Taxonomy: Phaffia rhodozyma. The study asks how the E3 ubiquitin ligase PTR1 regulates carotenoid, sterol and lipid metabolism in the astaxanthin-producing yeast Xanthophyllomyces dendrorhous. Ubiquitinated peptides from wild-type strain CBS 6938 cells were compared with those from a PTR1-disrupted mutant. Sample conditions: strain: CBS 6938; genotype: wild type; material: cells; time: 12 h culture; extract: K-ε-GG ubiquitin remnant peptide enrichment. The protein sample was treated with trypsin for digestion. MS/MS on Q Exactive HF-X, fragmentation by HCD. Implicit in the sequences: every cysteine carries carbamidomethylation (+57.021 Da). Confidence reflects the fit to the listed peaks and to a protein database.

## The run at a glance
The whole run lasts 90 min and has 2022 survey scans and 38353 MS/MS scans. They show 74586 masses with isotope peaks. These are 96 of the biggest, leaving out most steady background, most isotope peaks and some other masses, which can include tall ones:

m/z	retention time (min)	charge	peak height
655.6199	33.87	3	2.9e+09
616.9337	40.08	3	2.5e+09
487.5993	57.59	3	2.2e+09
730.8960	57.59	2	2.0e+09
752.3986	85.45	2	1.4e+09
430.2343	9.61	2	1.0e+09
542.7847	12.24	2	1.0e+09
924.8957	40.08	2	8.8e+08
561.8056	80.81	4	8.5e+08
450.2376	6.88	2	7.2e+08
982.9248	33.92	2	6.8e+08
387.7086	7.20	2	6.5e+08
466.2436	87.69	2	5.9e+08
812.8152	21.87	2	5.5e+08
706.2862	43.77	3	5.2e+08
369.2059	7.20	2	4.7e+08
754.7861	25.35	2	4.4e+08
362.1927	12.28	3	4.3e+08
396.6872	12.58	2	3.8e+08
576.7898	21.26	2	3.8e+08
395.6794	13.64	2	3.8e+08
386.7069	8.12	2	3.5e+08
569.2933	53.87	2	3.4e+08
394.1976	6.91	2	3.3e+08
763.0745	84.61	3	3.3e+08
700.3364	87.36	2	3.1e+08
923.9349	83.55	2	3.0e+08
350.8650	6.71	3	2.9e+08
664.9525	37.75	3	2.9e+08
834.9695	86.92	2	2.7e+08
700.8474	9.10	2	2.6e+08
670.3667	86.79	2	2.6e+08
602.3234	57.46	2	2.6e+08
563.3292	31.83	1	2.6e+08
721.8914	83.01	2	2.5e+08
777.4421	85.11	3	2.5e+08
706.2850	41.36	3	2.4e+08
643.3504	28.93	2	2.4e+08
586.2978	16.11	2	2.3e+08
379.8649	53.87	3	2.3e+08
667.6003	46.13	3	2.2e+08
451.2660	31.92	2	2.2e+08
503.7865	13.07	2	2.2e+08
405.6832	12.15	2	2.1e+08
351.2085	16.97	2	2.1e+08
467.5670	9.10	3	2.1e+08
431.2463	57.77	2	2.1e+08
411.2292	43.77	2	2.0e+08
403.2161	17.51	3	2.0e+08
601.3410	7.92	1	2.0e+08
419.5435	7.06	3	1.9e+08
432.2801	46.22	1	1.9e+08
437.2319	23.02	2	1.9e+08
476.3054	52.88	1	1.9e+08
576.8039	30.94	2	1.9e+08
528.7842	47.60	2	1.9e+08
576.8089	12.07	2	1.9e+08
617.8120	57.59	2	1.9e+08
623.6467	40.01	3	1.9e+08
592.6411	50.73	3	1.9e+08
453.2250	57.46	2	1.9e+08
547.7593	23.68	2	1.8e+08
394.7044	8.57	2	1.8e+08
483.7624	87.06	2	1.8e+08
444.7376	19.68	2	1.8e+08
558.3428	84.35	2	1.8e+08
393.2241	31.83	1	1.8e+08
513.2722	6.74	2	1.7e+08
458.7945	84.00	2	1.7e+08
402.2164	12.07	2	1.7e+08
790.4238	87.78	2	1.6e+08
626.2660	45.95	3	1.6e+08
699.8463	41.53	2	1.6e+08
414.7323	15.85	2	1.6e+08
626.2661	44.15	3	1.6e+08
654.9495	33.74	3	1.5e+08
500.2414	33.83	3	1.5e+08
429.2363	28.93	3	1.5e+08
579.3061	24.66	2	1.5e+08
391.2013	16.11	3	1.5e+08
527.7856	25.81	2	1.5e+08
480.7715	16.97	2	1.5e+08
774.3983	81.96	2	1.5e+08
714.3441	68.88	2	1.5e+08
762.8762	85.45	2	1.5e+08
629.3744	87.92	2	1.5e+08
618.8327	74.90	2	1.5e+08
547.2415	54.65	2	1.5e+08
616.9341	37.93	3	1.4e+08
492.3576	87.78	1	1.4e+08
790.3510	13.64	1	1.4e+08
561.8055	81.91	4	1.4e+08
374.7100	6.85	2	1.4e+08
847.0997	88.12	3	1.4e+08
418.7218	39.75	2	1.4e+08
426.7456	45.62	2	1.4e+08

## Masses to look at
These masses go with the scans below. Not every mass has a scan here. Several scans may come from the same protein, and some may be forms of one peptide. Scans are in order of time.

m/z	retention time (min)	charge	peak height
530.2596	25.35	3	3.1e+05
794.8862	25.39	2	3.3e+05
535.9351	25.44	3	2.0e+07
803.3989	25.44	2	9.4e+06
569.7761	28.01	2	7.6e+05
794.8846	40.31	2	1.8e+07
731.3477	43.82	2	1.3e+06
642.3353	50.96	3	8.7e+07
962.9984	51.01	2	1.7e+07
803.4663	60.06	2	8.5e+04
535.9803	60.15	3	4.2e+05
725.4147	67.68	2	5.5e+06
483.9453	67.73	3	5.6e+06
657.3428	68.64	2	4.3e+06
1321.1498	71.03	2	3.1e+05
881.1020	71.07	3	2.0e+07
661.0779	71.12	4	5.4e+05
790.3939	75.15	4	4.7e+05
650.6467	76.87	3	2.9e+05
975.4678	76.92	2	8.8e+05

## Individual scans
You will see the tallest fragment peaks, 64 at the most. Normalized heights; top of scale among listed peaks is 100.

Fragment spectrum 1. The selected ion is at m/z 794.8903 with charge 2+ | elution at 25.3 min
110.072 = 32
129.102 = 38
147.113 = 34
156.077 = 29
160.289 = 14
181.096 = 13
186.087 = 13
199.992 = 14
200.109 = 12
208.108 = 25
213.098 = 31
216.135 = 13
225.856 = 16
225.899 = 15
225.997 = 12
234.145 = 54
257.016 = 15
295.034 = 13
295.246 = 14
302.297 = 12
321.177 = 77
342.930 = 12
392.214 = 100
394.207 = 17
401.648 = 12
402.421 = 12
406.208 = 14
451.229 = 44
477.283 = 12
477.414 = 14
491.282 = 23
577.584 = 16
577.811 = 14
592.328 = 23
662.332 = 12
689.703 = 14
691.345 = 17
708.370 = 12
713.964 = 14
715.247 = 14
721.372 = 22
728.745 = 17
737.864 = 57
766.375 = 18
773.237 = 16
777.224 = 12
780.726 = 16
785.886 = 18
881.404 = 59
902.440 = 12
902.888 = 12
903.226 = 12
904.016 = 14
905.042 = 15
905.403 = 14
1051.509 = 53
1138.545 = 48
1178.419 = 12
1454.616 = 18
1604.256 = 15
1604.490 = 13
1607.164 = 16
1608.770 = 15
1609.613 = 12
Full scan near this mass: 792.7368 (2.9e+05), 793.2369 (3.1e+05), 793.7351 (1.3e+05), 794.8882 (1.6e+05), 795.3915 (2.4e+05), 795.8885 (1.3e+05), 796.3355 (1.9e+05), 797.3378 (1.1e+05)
Leading candidate: (pyro)-QPK(gg)SGLCETVASSK
Conf.: 0.90
Source protein: Uncharacterized protein (A0A0F7SML0, Phaffia rhodozyma)
Peak annotations:
129.102 y1-18
147.113 y1
181.096 a2
216.135 y2-18
234.145 y2
321.177 y3
392.214 y4
451.229 b3
491.282 y5
592.328 y6
691.345 b6-17
708.370 b6
721.372 y7
785.886 prec-18(2+)
881.404 y8
1051.509 y10
1138.545 y11

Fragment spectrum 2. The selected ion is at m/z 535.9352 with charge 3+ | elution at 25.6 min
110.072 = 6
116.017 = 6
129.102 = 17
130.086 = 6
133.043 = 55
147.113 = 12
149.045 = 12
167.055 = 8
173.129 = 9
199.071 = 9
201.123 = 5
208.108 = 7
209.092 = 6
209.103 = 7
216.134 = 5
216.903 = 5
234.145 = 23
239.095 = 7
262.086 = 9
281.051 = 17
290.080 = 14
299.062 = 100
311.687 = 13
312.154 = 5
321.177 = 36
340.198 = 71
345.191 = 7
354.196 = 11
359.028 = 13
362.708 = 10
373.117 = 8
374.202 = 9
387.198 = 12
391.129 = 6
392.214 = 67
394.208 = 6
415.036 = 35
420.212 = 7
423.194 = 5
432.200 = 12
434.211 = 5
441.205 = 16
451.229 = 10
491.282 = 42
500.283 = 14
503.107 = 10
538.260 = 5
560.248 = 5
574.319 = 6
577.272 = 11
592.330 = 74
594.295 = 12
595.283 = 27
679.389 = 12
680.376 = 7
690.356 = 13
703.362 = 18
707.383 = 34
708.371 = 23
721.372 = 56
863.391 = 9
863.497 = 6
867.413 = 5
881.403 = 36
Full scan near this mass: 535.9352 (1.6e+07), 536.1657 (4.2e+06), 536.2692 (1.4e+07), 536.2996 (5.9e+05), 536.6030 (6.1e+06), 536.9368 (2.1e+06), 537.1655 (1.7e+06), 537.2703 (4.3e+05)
Relative to scan 1, the neutral mass is about 17.02 Da heavier. Shared peaks include that scan's y1, y2, y3, y4, y5, y6, y7 and y8.
Leading candidate: QPK(gg)SGLCETVASSK
Conf.: 0.99
Source protein: Uncharacterized protein (A0A0F7SML0, Phaffia rhodozyma)
Peak annotations:
129.102 y1-18
130.086 y1-17
133.043 imm. C(cam)
147.113 y1
173.129 internal TV-28
201.123 internal TV
208.108 b2-18
209.092 b2-17
216.134 y2-18
234.145 y2
262.086 internal CE-28
290.080 internal CE
321.177 y3
340.198 internal PK(gg)
354.196 b6-18(2+)
373.117 internal CET-18
374.202 y4-18
387.198 internal K(gg)SG
391.129 internal CET
392.214 y4
432.200 y8-18(2+)
434.211 b7-18(2+)
441.205 y8(2+)
451.229 b3-17
491.282 y5
500.283 internal K(gg)SGL
538.260 b4-17
574.319 y6-18
592.330 y6
594.295 b5-18
595.283 b5-17
703.362 y7-18
707.383 b6-18
708.371 b6-17
721.372 y7
863.391 y8-18
867.413 b7-18
881.403 y8

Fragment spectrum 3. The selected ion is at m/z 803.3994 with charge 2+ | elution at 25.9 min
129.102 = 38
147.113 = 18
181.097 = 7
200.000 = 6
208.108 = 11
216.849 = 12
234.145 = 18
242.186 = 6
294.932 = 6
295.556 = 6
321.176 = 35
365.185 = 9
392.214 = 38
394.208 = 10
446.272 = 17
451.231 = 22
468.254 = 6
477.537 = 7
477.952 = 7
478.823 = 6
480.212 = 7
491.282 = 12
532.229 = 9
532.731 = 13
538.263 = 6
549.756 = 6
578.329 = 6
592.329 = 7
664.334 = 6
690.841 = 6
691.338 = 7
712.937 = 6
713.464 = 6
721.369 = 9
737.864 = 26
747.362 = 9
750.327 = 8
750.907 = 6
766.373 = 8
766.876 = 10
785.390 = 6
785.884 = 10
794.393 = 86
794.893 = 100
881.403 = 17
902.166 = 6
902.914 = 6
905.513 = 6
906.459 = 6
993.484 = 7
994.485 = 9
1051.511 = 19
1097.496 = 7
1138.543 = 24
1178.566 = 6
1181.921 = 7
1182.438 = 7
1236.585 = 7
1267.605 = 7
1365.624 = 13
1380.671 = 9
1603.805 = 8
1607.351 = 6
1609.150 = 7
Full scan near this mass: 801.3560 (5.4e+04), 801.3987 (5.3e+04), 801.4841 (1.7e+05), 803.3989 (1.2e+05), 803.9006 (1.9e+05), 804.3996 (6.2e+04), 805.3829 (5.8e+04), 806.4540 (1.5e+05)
The same neutral mass as scan 2, at another charge and at about the same time. Shared peaks include that scan's y1, y2, y3, y4, y5, y6, y7 and y8.
Leading candidate: QPK(gg)SGLCETVASSK
Conf.: 0.99
Source protein: Uncharacterized protein (A0A0F7SML0, Phaffia rhodozyma)
Peak annotations:
129.102 y1-18
147.113 y1
208.108 b2-18
234.145 y2
321.176 y3
392.214 y4
451.231 b3-17
468.254 b3
491.282 y5
538.263 b4-17
592.329 y6
690.841 y12(2+)
691.338 y12(2+)+i
721.369 y7
794.393 prec-18(2+)
794.893 prec-18(2+)+i
881.403 y8
994.485 y9
1051.511 y10
1097.496 b9-18
1138.543 y11
1267.605 b11-18
1380.671 y12

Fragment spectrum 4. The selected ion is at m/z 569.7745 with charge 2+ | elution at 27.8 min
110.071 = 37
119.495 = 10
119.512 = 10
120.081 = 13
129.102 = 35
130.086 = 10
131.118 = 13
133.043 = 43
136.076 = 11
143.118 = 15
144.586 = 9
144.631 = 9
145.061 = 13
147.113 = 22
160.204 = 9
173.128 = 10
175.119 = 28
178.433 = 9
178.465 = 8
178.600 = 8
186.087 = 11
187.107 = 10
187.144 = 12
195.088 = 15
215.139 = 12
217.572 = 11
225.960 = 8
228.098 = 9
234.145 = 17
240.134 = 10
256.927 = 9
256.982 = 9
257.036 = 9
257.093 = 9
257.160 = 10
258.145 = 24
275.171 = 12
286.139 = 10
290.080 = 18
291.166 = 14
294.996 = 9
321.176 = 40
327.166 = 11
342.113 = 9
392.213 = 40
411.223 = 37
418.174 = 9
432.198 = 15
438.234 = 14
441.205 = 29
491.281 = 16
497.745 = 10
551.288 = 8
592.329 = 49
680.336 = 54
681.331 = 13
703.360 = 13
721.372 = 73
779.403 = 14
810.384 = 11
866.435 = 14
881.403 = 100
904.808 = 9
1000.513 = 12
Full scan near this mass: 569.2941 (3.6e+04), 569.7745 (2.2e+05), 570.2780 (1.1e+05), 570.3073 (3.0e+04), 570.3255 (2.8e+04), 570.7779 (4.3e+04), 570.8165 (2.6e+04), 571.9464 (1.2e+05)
Compared with scan 2, this peptide measures about 467.25 Da lighter. Shared peaks include scan 2's y2, y3, y4, y5, y6, y7, y8 and y8(2+).
Leading candidate: SGLCETVASSK
Conf.: 0.99
Source protein: Uncharacterized protein (A0A0F7SML0, Phaffia rhodozyma)
Peak annotations:
129.102 y1-18
130.086 y1-17
133.043 imm. C(cam)
145.061 b2
147.113 y1
234.145 y2
240.134 b3-18
258.145 b3
290.080 internal CE
321.176 y3
392.213 y4
418.174 b4
432.198 y8-18(2+)
441.205 y8(2+)
491.281 y5
497.745 y9(2+)
592.329 y6
703.360 y7-18
721.372 y7
881.403 y8

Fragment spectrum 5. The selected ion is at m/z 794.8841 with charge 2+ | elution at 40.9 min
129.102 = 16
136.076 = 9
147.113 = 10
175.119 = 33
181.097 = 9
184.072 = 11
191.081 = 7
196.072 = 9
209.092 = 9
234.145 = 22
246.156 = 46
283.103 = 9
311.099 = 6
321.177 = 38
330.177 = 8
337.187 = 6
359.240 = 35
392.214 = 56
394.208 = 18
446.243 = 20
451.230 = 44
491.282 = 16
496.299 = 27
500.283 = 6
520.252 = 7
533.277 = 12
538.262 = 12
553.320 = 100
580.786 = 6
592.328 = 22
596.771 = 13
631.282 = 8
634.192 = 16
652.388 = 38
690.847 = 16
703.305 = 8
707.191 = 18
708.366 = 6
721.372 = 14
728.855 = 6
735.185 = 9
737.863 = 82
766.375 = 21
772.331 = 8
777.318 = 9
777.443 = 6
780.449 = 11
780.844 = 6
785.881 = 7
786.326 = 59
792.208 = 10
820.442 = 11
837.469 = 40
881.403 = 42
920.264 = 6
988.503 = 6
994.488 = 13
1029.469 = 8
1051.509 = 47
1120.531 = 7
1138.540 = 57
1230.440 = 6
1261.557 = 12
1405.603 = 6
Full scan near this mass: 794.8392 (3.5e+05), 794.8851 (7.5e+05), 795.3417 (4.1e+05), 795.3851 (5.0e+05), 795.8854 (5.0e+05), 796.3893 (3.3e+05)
The same precursor as scan 1, but 16 min later. Recurring here: scan 1's y3, y4, y5, y6, y7, y8, y10 and y11.
Leading candidate: (pyro)-QPK(gg)SGLCETVASSK
Conf.: 0.99
Source protein: Uncharacterized protein (A0A0F7SML0, Phaffia rhodozyma)
Peak annotations:
129.102 y1-18
147.113 y1
181.097 a2
191.081 b2-18
209.092 b2
234.145 y2
321.177 y3
392.214 y4
451.230 b3
491.282 y5
500.283 internal K(gg)SGL
520.252 b4-18
538.262 b4
592.328 y6
690.847 y12(2+)
708.366 b6
721.372 y7
785.881 prec-18(2+)
881.403 y8
994.488 y9
1051.509 y10
1120.531 y11-18
1138.540 y11

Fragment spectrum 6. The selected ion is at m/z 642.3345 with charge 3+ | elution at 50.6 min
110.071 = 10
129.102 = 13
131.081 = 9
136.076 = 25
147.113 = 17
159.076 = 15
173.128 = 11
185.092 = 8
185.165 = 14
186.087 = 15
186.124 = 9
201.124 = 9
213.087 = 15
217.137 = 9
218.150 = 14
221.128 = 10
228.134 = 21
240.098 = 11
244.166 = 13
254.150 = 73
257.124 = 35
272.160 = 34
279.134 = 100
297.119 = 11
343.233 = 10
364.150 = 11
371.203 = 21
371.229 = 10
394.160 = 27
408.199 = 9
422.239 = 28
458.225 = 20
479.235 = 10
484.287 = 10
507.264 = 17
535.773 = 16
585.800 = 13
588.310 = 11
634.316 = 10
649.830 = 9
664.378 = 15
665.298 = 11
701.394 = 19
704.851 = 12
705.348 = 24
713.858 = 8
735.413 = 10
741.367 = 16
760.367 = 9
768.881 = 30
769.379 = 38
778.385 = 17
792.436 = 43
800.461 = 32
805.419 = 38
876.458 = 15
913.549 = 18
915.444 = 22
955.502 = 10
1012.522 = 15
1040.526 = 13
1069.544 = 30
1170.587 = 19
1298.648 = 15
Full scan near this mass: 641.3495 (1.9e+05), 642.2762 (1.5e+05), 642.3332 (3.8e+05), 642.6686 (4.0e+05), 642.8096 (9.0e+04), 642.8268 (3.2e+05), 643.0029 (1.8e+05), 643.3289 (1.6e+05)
Leading candidate: ASIVQQGATGGYGAK(gg)GFAK
Conf.: 0.99
Source protein: Uncharacterized protein (A0A0F7SML0, Phaffia rhodozyma)
Peak annotations:
129.102 y1-18
131.081 a2
136.076 imm. Y
147.113 y1
159.076 b2
186.087 internal QG
201.124 y2-17
218.150 y2
228.134 internal VQ
244.166 a3
254.150 b3-18
257.124 internal QQ
272.160 b3
343.233 a4
371.203 internal GAK(gg)
371.229 b4
422.239 y4
585.800 y11(2+)
649.830 y13(2+)
664.378 y5
704.851 y14-18(2+)
705.348 y14-17(2+)
713.858 y14(2+)
735.413 y6
768.881 y15-18(2+)
769.379 y15-17(2+)
792.436 y7
955.502 y8
1012.522 y9
1069.544 y10
1170.587 y11
1298.648 y13

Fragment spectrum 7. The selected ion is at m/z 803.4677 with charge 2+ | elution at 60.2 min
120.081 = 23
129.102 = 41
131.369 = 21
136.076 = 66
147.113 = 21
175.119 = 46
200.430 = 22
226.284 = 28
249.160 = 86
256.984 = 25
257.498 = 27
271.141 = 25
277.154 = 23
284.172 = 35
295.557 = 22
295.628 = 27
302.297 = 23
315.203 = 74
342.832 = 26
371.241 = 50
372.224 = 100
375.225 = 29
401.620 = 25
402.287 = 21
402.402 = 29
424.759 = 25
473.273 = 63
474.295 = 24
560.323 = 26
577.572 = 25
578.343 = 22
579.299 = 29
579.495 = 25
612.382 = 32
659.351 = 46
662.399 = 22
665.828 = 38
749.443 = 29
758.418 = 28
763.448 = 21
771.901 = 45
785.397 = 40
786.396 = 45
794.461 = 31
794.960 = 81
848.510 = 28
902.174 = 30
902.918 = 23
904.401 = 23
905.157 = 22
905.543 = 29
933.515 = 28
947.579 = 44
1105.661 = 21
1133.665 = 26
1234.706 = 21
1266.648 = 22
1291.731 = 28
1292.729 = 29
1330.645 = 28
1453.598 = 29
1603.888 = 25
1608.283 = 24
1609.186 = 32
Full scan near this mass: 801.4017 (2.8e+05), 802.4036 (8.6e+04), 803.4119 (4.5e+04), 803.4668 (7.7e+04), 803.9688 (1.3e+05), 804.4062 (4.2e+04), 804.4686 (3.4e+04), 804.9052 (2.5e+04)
Leading candidate: RLSGVVHVVWTGPAK
Conf.: 0.99
Source protein: Uncharacterized protein (A0A0F7SML0, Phaffia rhodozyma)
Peak annotations:
129.102 y1-18
147.113 y1
315.203 y3
372.224 y4
375.225 b7(2+)
424.759 b8(2+)
473.273 y5
474.295 b9(2+)
612.382 b6
659.351 y6
749.443 b7
758.418 y7
794.461 prec-18(2+)
848.510 b8
947.579 b9
1105.661 a10
1133.665 b10
1234.706 b11
1291.731 b12
1292.729 b12+i

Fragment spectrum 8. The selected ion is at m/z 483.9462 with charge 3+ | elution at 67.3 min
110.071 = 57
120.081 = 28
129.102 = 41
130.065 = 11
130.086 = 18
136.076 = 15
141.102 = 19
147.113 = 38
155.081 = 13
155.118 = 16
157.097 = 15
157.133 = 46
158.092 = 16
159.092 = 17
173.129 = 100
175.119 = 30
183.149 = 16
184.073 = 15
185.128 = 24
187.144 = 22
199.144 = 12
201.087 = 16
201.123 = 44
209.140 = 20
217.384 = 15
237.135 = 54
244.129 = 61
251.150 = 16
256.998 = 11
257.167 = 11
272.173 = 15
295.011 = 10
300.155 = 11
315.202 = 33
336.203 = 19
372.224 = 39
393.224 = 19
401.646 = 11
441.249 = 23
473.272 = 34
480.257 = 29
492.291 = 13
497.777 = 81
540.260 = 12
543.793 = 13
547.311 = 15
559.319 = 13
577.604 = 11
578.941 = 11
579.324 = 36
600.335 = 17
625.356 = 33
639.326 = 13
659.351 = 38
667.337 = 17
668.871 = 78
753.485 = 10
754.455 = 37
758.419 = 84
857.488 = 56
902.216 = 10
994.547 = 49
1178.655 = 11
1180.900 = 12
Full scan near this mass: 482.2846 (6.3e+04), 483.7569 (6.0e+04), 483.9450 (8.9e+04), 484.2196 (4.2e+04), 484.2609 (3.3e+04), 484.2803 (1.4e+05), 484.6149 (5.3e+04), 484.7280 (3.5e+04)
Compared with scan 7, the neutral mass is about 156.10 Da lighter. The peaks in common include that scan's y1, y3, y4, y5, y6 and y7.
Leading candidate: LSGVVHVVWTGPAK
Conf.: 0.99
Source protein: Uncharacterized protein (A0A0F7SML0, Phaffia rhodozyma)
Peak annotations:
110.071 imm. H
129.102 y1-18
130.086 y1-17
147.113 y1
155.081 internal GP
157.097 internal GV
159.092 imm. W
173.129 a2
199.144 internal VV
201.123 b2
209.140 internal VH-28
237.135 internal VH
244.129 internal SGV
315.202 y3
336.203 internal VVH
372.224 y4
393.224 internal GVVH
473.272 y5
497.777 y9(2+)
547.311 y10(2+)
625.356 y12(2+)
659.351 y6
668.871 y13(2+)
758.419 y7
857.488 y8
994.547 y9

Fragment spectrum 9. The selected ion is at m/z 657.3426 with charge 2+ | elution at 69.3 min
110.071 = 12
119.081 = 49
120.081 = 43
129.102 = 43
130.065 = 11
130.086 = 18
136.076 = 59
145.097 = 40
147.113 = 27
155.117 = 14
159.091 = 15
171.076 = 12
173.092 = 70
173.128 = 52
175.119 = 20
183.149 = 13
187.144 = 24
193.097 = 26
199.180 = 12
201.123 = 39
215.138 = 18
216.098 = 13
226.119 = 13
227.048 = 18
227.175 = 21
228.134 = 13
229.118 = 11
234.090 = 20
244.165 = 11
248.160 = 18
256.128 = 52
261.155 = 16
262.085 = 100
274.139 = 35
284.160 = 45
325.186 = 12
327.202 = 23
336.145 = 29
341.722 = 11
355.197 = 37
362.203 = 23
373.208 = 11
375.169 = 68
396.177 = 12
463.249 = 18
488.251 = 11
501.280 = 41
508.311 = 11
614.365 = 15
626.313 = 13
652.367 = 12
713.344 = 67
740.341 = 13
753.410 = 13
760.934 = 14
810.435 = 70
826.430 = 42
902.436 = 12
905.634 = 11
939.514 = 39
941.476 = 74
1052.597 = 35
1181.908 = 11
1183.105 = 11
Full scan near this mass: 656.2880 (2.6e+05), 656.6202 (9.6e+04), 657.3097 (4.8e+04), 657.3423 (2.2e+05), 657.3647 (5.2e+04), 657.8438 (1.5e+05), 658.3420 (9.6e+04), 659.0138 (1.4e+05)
Leading candidate: TATVMGTGSFLTK
Conf.: 0.99
Source protein: Uncharacterized protein (A0A0F7SML0, Phaffia rhodozyma)
Peak annotations:
120.081 imm. F
129.102 y1-18
130.086 y1-17
145.097 a2
147.113 y1
173.092 b2
216.098 internal GTG
248.160 y2
256.128 b3-18
274.139 b3
355.197 b4-18
373.208 b4
508.311 y4
652.367 y6
753.410 y7
810.435 y8
941.476 y9

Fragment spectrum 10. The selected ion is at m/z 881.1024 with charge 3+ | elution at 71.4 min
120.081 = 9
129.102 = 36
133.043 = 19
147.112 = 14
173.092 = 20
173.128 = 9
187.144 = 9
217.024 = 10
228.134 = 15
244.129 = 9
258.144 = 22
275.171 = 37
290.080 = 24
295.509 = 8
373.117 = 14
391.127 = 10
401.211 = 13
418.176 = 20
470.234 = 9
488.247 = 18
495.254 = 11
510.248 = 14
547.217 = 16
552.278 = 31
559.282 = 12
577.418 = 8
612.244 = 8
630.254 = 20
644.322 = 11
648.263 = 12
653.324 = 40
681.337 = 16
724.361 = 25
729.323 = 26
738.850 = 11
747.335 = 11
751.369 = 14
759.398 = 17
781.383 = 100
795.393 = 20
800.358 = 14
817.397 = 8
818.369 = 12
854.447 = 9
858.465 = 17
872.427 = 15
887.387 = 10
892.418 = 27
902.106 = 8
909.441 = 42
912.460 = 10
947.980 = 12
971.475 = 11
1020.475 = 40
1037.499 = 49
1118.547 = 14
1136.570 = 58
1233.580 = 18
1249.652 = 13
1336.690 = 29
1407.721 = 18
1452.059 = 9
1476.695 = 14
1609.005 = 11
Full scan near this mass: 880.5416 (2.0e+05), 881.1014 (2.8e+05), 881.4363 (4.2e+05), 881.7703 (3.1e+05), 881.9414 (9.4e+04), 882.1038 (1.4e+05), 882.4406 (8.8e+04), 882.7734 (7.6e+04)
Compared with scan 4, the neutral mass is about 1502.75 Da heavier. The peaks in common include scan 4's b3, b4 and y1.
Leading candidate: SGLCETVASSK(gg)ASIVQQGATGGYGAK
Conf.: 0.99
Source protein: Uncharacterized protein (A0A0F7SML0, Phaffia rhodozyma)
Peak annotations:
129.102 y1-18
133.043 imm. C(cam)
147.112 y1
173.092 internal AT
228.134 internal VQ
258.144 b3
275.171 y3
290.080 internal CE
373.117 internal CET-18
391.127 internal CET
401.211 internal SK(gg)A
418.176 b4
488.247 internal ASSK(gg)
495.254 y5
510.248 y11-18(2+)
547.217 b5
552.278 y6
630.254 b6-18
648.263 b6
653.324 y7
724.361 y8
729.323 b7-18
747.335 b7
781.383 y9
800.358 b8-18
818.369 b8
887.387 b9-18
892.418 y10-17
909.441 y10
912.460 y18(2+)
947.980 y19(2+)
1020.475 y11-17
1037.499 y11
1118.547 y12-18
1136.570 y12
1249.652 y13
1336.690 y14
1407.721 y15

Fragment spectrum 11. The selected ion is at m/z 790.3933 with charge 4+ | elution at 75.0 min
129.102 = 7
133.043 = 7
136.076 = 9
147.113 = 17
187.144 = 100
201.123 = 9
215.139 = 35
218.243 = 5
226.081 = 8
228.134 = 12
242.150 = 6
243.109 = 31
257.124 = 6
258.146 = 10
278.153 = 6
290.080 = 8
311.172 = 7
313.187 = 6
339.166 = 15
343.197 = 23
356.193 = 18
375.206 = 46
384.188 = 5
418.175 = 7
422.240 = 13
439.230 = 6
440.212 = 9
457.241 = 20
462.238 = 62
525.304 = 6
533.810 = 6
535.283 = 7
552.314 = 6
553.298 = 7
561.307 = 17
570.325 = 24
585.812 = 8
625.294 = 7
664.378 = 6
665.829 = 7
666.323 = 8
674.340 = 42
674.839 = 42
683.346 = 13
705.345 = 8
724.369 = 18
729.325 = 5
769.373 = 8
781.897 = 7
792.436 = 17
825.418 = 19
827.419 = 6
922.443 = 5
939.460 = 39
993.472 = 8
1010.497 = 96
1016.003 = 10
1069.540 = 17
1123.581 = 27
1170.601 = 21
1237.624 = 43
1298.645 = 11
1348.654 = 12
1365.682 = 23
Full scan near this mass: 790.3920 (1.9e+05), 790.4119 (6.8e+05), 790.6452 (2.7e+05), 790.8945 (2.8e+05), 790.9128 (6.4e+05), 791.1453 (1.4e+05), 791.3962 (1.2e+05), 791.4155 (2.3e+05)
Leading candidate: SGLCETVASSK(gg)ASIVQQGATGGYGAK(gg)GFAK
Conf.: 0.35
Competing matches: another sequence or form, 0.65
Source protein: Uncharacterized protein (A0A0F7SML0, Phaffia rhodozyma), if the peptide is right
Peak annotations:
129.102 y1-18
133.043 imm. C(cam)
136.076 imm. Y
147.113 y1
201.123 y2-17
258.146 b3
418.175 b4
422.240 y4
664.378 y5
705.345 y14-17(2+)
729.325 b7-18
769.373 y15-17(2+)
792.436 y7
827.419 y16(2+)
922.443 b17-17(2+)
1069.540 y10
1170.601 y11
1298.645 y13

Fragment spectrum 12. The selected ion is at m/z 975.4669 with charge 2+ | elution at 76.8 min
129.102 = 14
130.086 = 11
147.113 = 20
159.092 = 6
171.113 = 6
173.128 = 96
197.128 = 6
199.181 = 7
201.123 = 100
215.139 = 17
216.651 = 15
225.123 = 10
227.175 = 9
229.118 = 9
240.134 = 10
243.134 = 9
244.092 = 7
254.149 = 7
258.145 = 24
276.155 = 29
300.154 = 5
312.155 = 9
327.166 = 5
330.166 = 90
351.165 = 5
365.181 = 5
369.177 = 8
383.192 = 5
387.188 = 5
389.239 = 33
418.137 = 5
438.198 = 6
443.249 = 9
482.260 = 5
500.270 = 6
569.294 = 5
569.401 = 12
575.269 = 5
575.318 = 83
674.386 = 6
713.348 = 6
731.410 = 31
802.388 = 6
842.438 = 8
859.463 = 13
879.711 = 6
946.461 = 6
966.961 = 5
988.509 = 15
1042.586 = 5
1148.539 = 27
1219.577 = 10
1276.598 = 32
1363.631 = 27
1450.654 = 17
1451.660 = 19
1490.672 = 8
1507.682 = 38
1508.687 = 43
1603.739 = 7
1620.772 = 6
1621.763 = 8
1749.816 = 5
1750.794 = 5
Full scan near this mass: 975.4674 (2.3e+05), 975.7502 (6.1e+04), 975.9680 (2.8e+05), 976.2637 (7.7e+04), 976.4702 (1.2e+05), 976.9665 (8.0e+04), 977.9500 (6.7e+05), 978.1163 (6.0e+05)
Leading candidate: TVELGSSGACEQGVWLEK
Conf.: 0.99
Source protein: Uncharacterized protein (A0A0F7SML0, Phaffia rhodozyma)
Peak annotations:
129.102 y1-18
130.086 y1-17
147.113 y1
159.092 imm. W
171.113 internal LG
173.128 a2
201.123 b2
215.139 internal EL-28
225.123 internal EL-18
229.118 internal VE
243.134 internal EL
258.145 y2-18
276.155 y2
300.154 internal ELG
312.155 b3-18
330.166 b3
387.188 internal ELGS
389.239 y3
418.137 internal CEQ
443.249 b4
482.260 b5-18
500.270 b5
569.294 b6-18
575.318 y4
674.386 y5
713.348 b8-18
731.410 y6
802.388 b9
842.438 y7-17
859.463 y7
966.961 prec-17(2+)
988.509 y8
1148.539 y9
1219.577 y10
1276.598 y11
1363.631 y12
1450.654 y13
1451.660 y13+i
1507.682 y14
1508.687 y14+i
1603.739 y15-17
1620.772 y15
1621.763 y15+i
1749.816 y16

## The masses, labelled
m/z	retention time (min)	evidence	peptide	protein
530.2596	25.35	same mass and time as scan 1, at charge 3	(pyro)-QPK(gg)SGLCETVASSK	Uncharacterized protein (A0A0F7SML0)
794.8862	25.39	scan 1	(pyro)-QPK(gg)SGLCETVASSK	Uncharacterized protein (A0A0F7SML0)
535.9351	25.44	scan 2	QPK(gg)SGLCETVASSK	Uncharacterized protein (A0A0F7SML0)
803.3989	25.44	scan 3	QPK(gg)SGLCETVASSK	Uncharacterized protein (A0A0F7SML0)
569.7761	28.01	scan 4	SGLCETVASSK	Uncharacterized protein (A0A0F7SML0)
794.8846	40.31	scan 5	(pyro)-QPK(gg)SGLCETVASSK	Uncharacterized protein (A0A0F7SML0)
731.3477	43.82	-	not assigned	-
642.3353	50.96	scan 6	ASIVQQGATGGYGAK(gg)GFAK	Uncharacterized protein (A0A0F7SML0)
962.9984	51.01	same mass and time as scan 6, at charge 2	ASIVQQGATGGYGAK(gg)GFAK	Uncharacterized protein (A0A0F7SML0)
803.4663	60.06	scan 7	RLSGVVHVVWTGPAK	Uncharacterized protein (A0A0F7SML0)
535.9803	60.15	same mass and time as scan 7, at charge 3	RLSGVVHVVWTGPAK	Uncharacterized protein (A0A0F7SML0)
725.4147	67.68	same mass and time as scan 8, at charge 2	LSGVVHVVWTGPAK	Uncharacterized protein (A0A0F7SML0)
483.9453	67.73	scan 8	LSGVVHVVWTGPAK	Uncharacterized protein (A0A0F7SML0)
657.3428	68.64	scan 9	TATVMGTGSFLTK	Uncharacterized protein (A0A0F7SML0)
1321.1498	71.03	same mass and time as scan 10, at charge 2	SGLCETVASSK(gg)ASIVQQGATGGYGAK	Uncharacterized protein (A0A0F7SML0)
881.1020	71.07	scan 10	SGLCETVASSK(gg)ASIVQQGATGGYGAK	Uncharacterized protein (A0A0F7SML0)
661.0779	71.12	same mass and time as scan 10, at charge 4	SGLCETVASSK(gg)ASIVQQGATGGYGAK	Uncharacterized protein (A0A0F7SML0)
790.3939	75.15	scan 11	SGLCETVASSK(gg)ASIVQQGATGGYGAK(gg)GFAK (only a guess)	Uncharacterized protein (A0A0F7SML0), if the peptide is right
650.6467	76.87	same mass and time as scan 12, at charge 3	TVELGSSGACEQGVWLEK	Uncharacterized protein (A0A0F7SML0)
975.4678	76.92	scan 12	TVELGSSGACEQGVWLEK	Uncharacterized protein (A0A0F7SML0)

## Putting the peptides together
- Scans 1, 2, 3, 4, 5, 6, 7, 8, 9, 10 and 12: 8 peptides of Uncharacterized protein (A0A0F7SML0, Phaffia rhodozyma). These scans cover residues 121-135, 169-186, 217-229 and 311-343 of its 737 residues. Scan 11 may belong here too.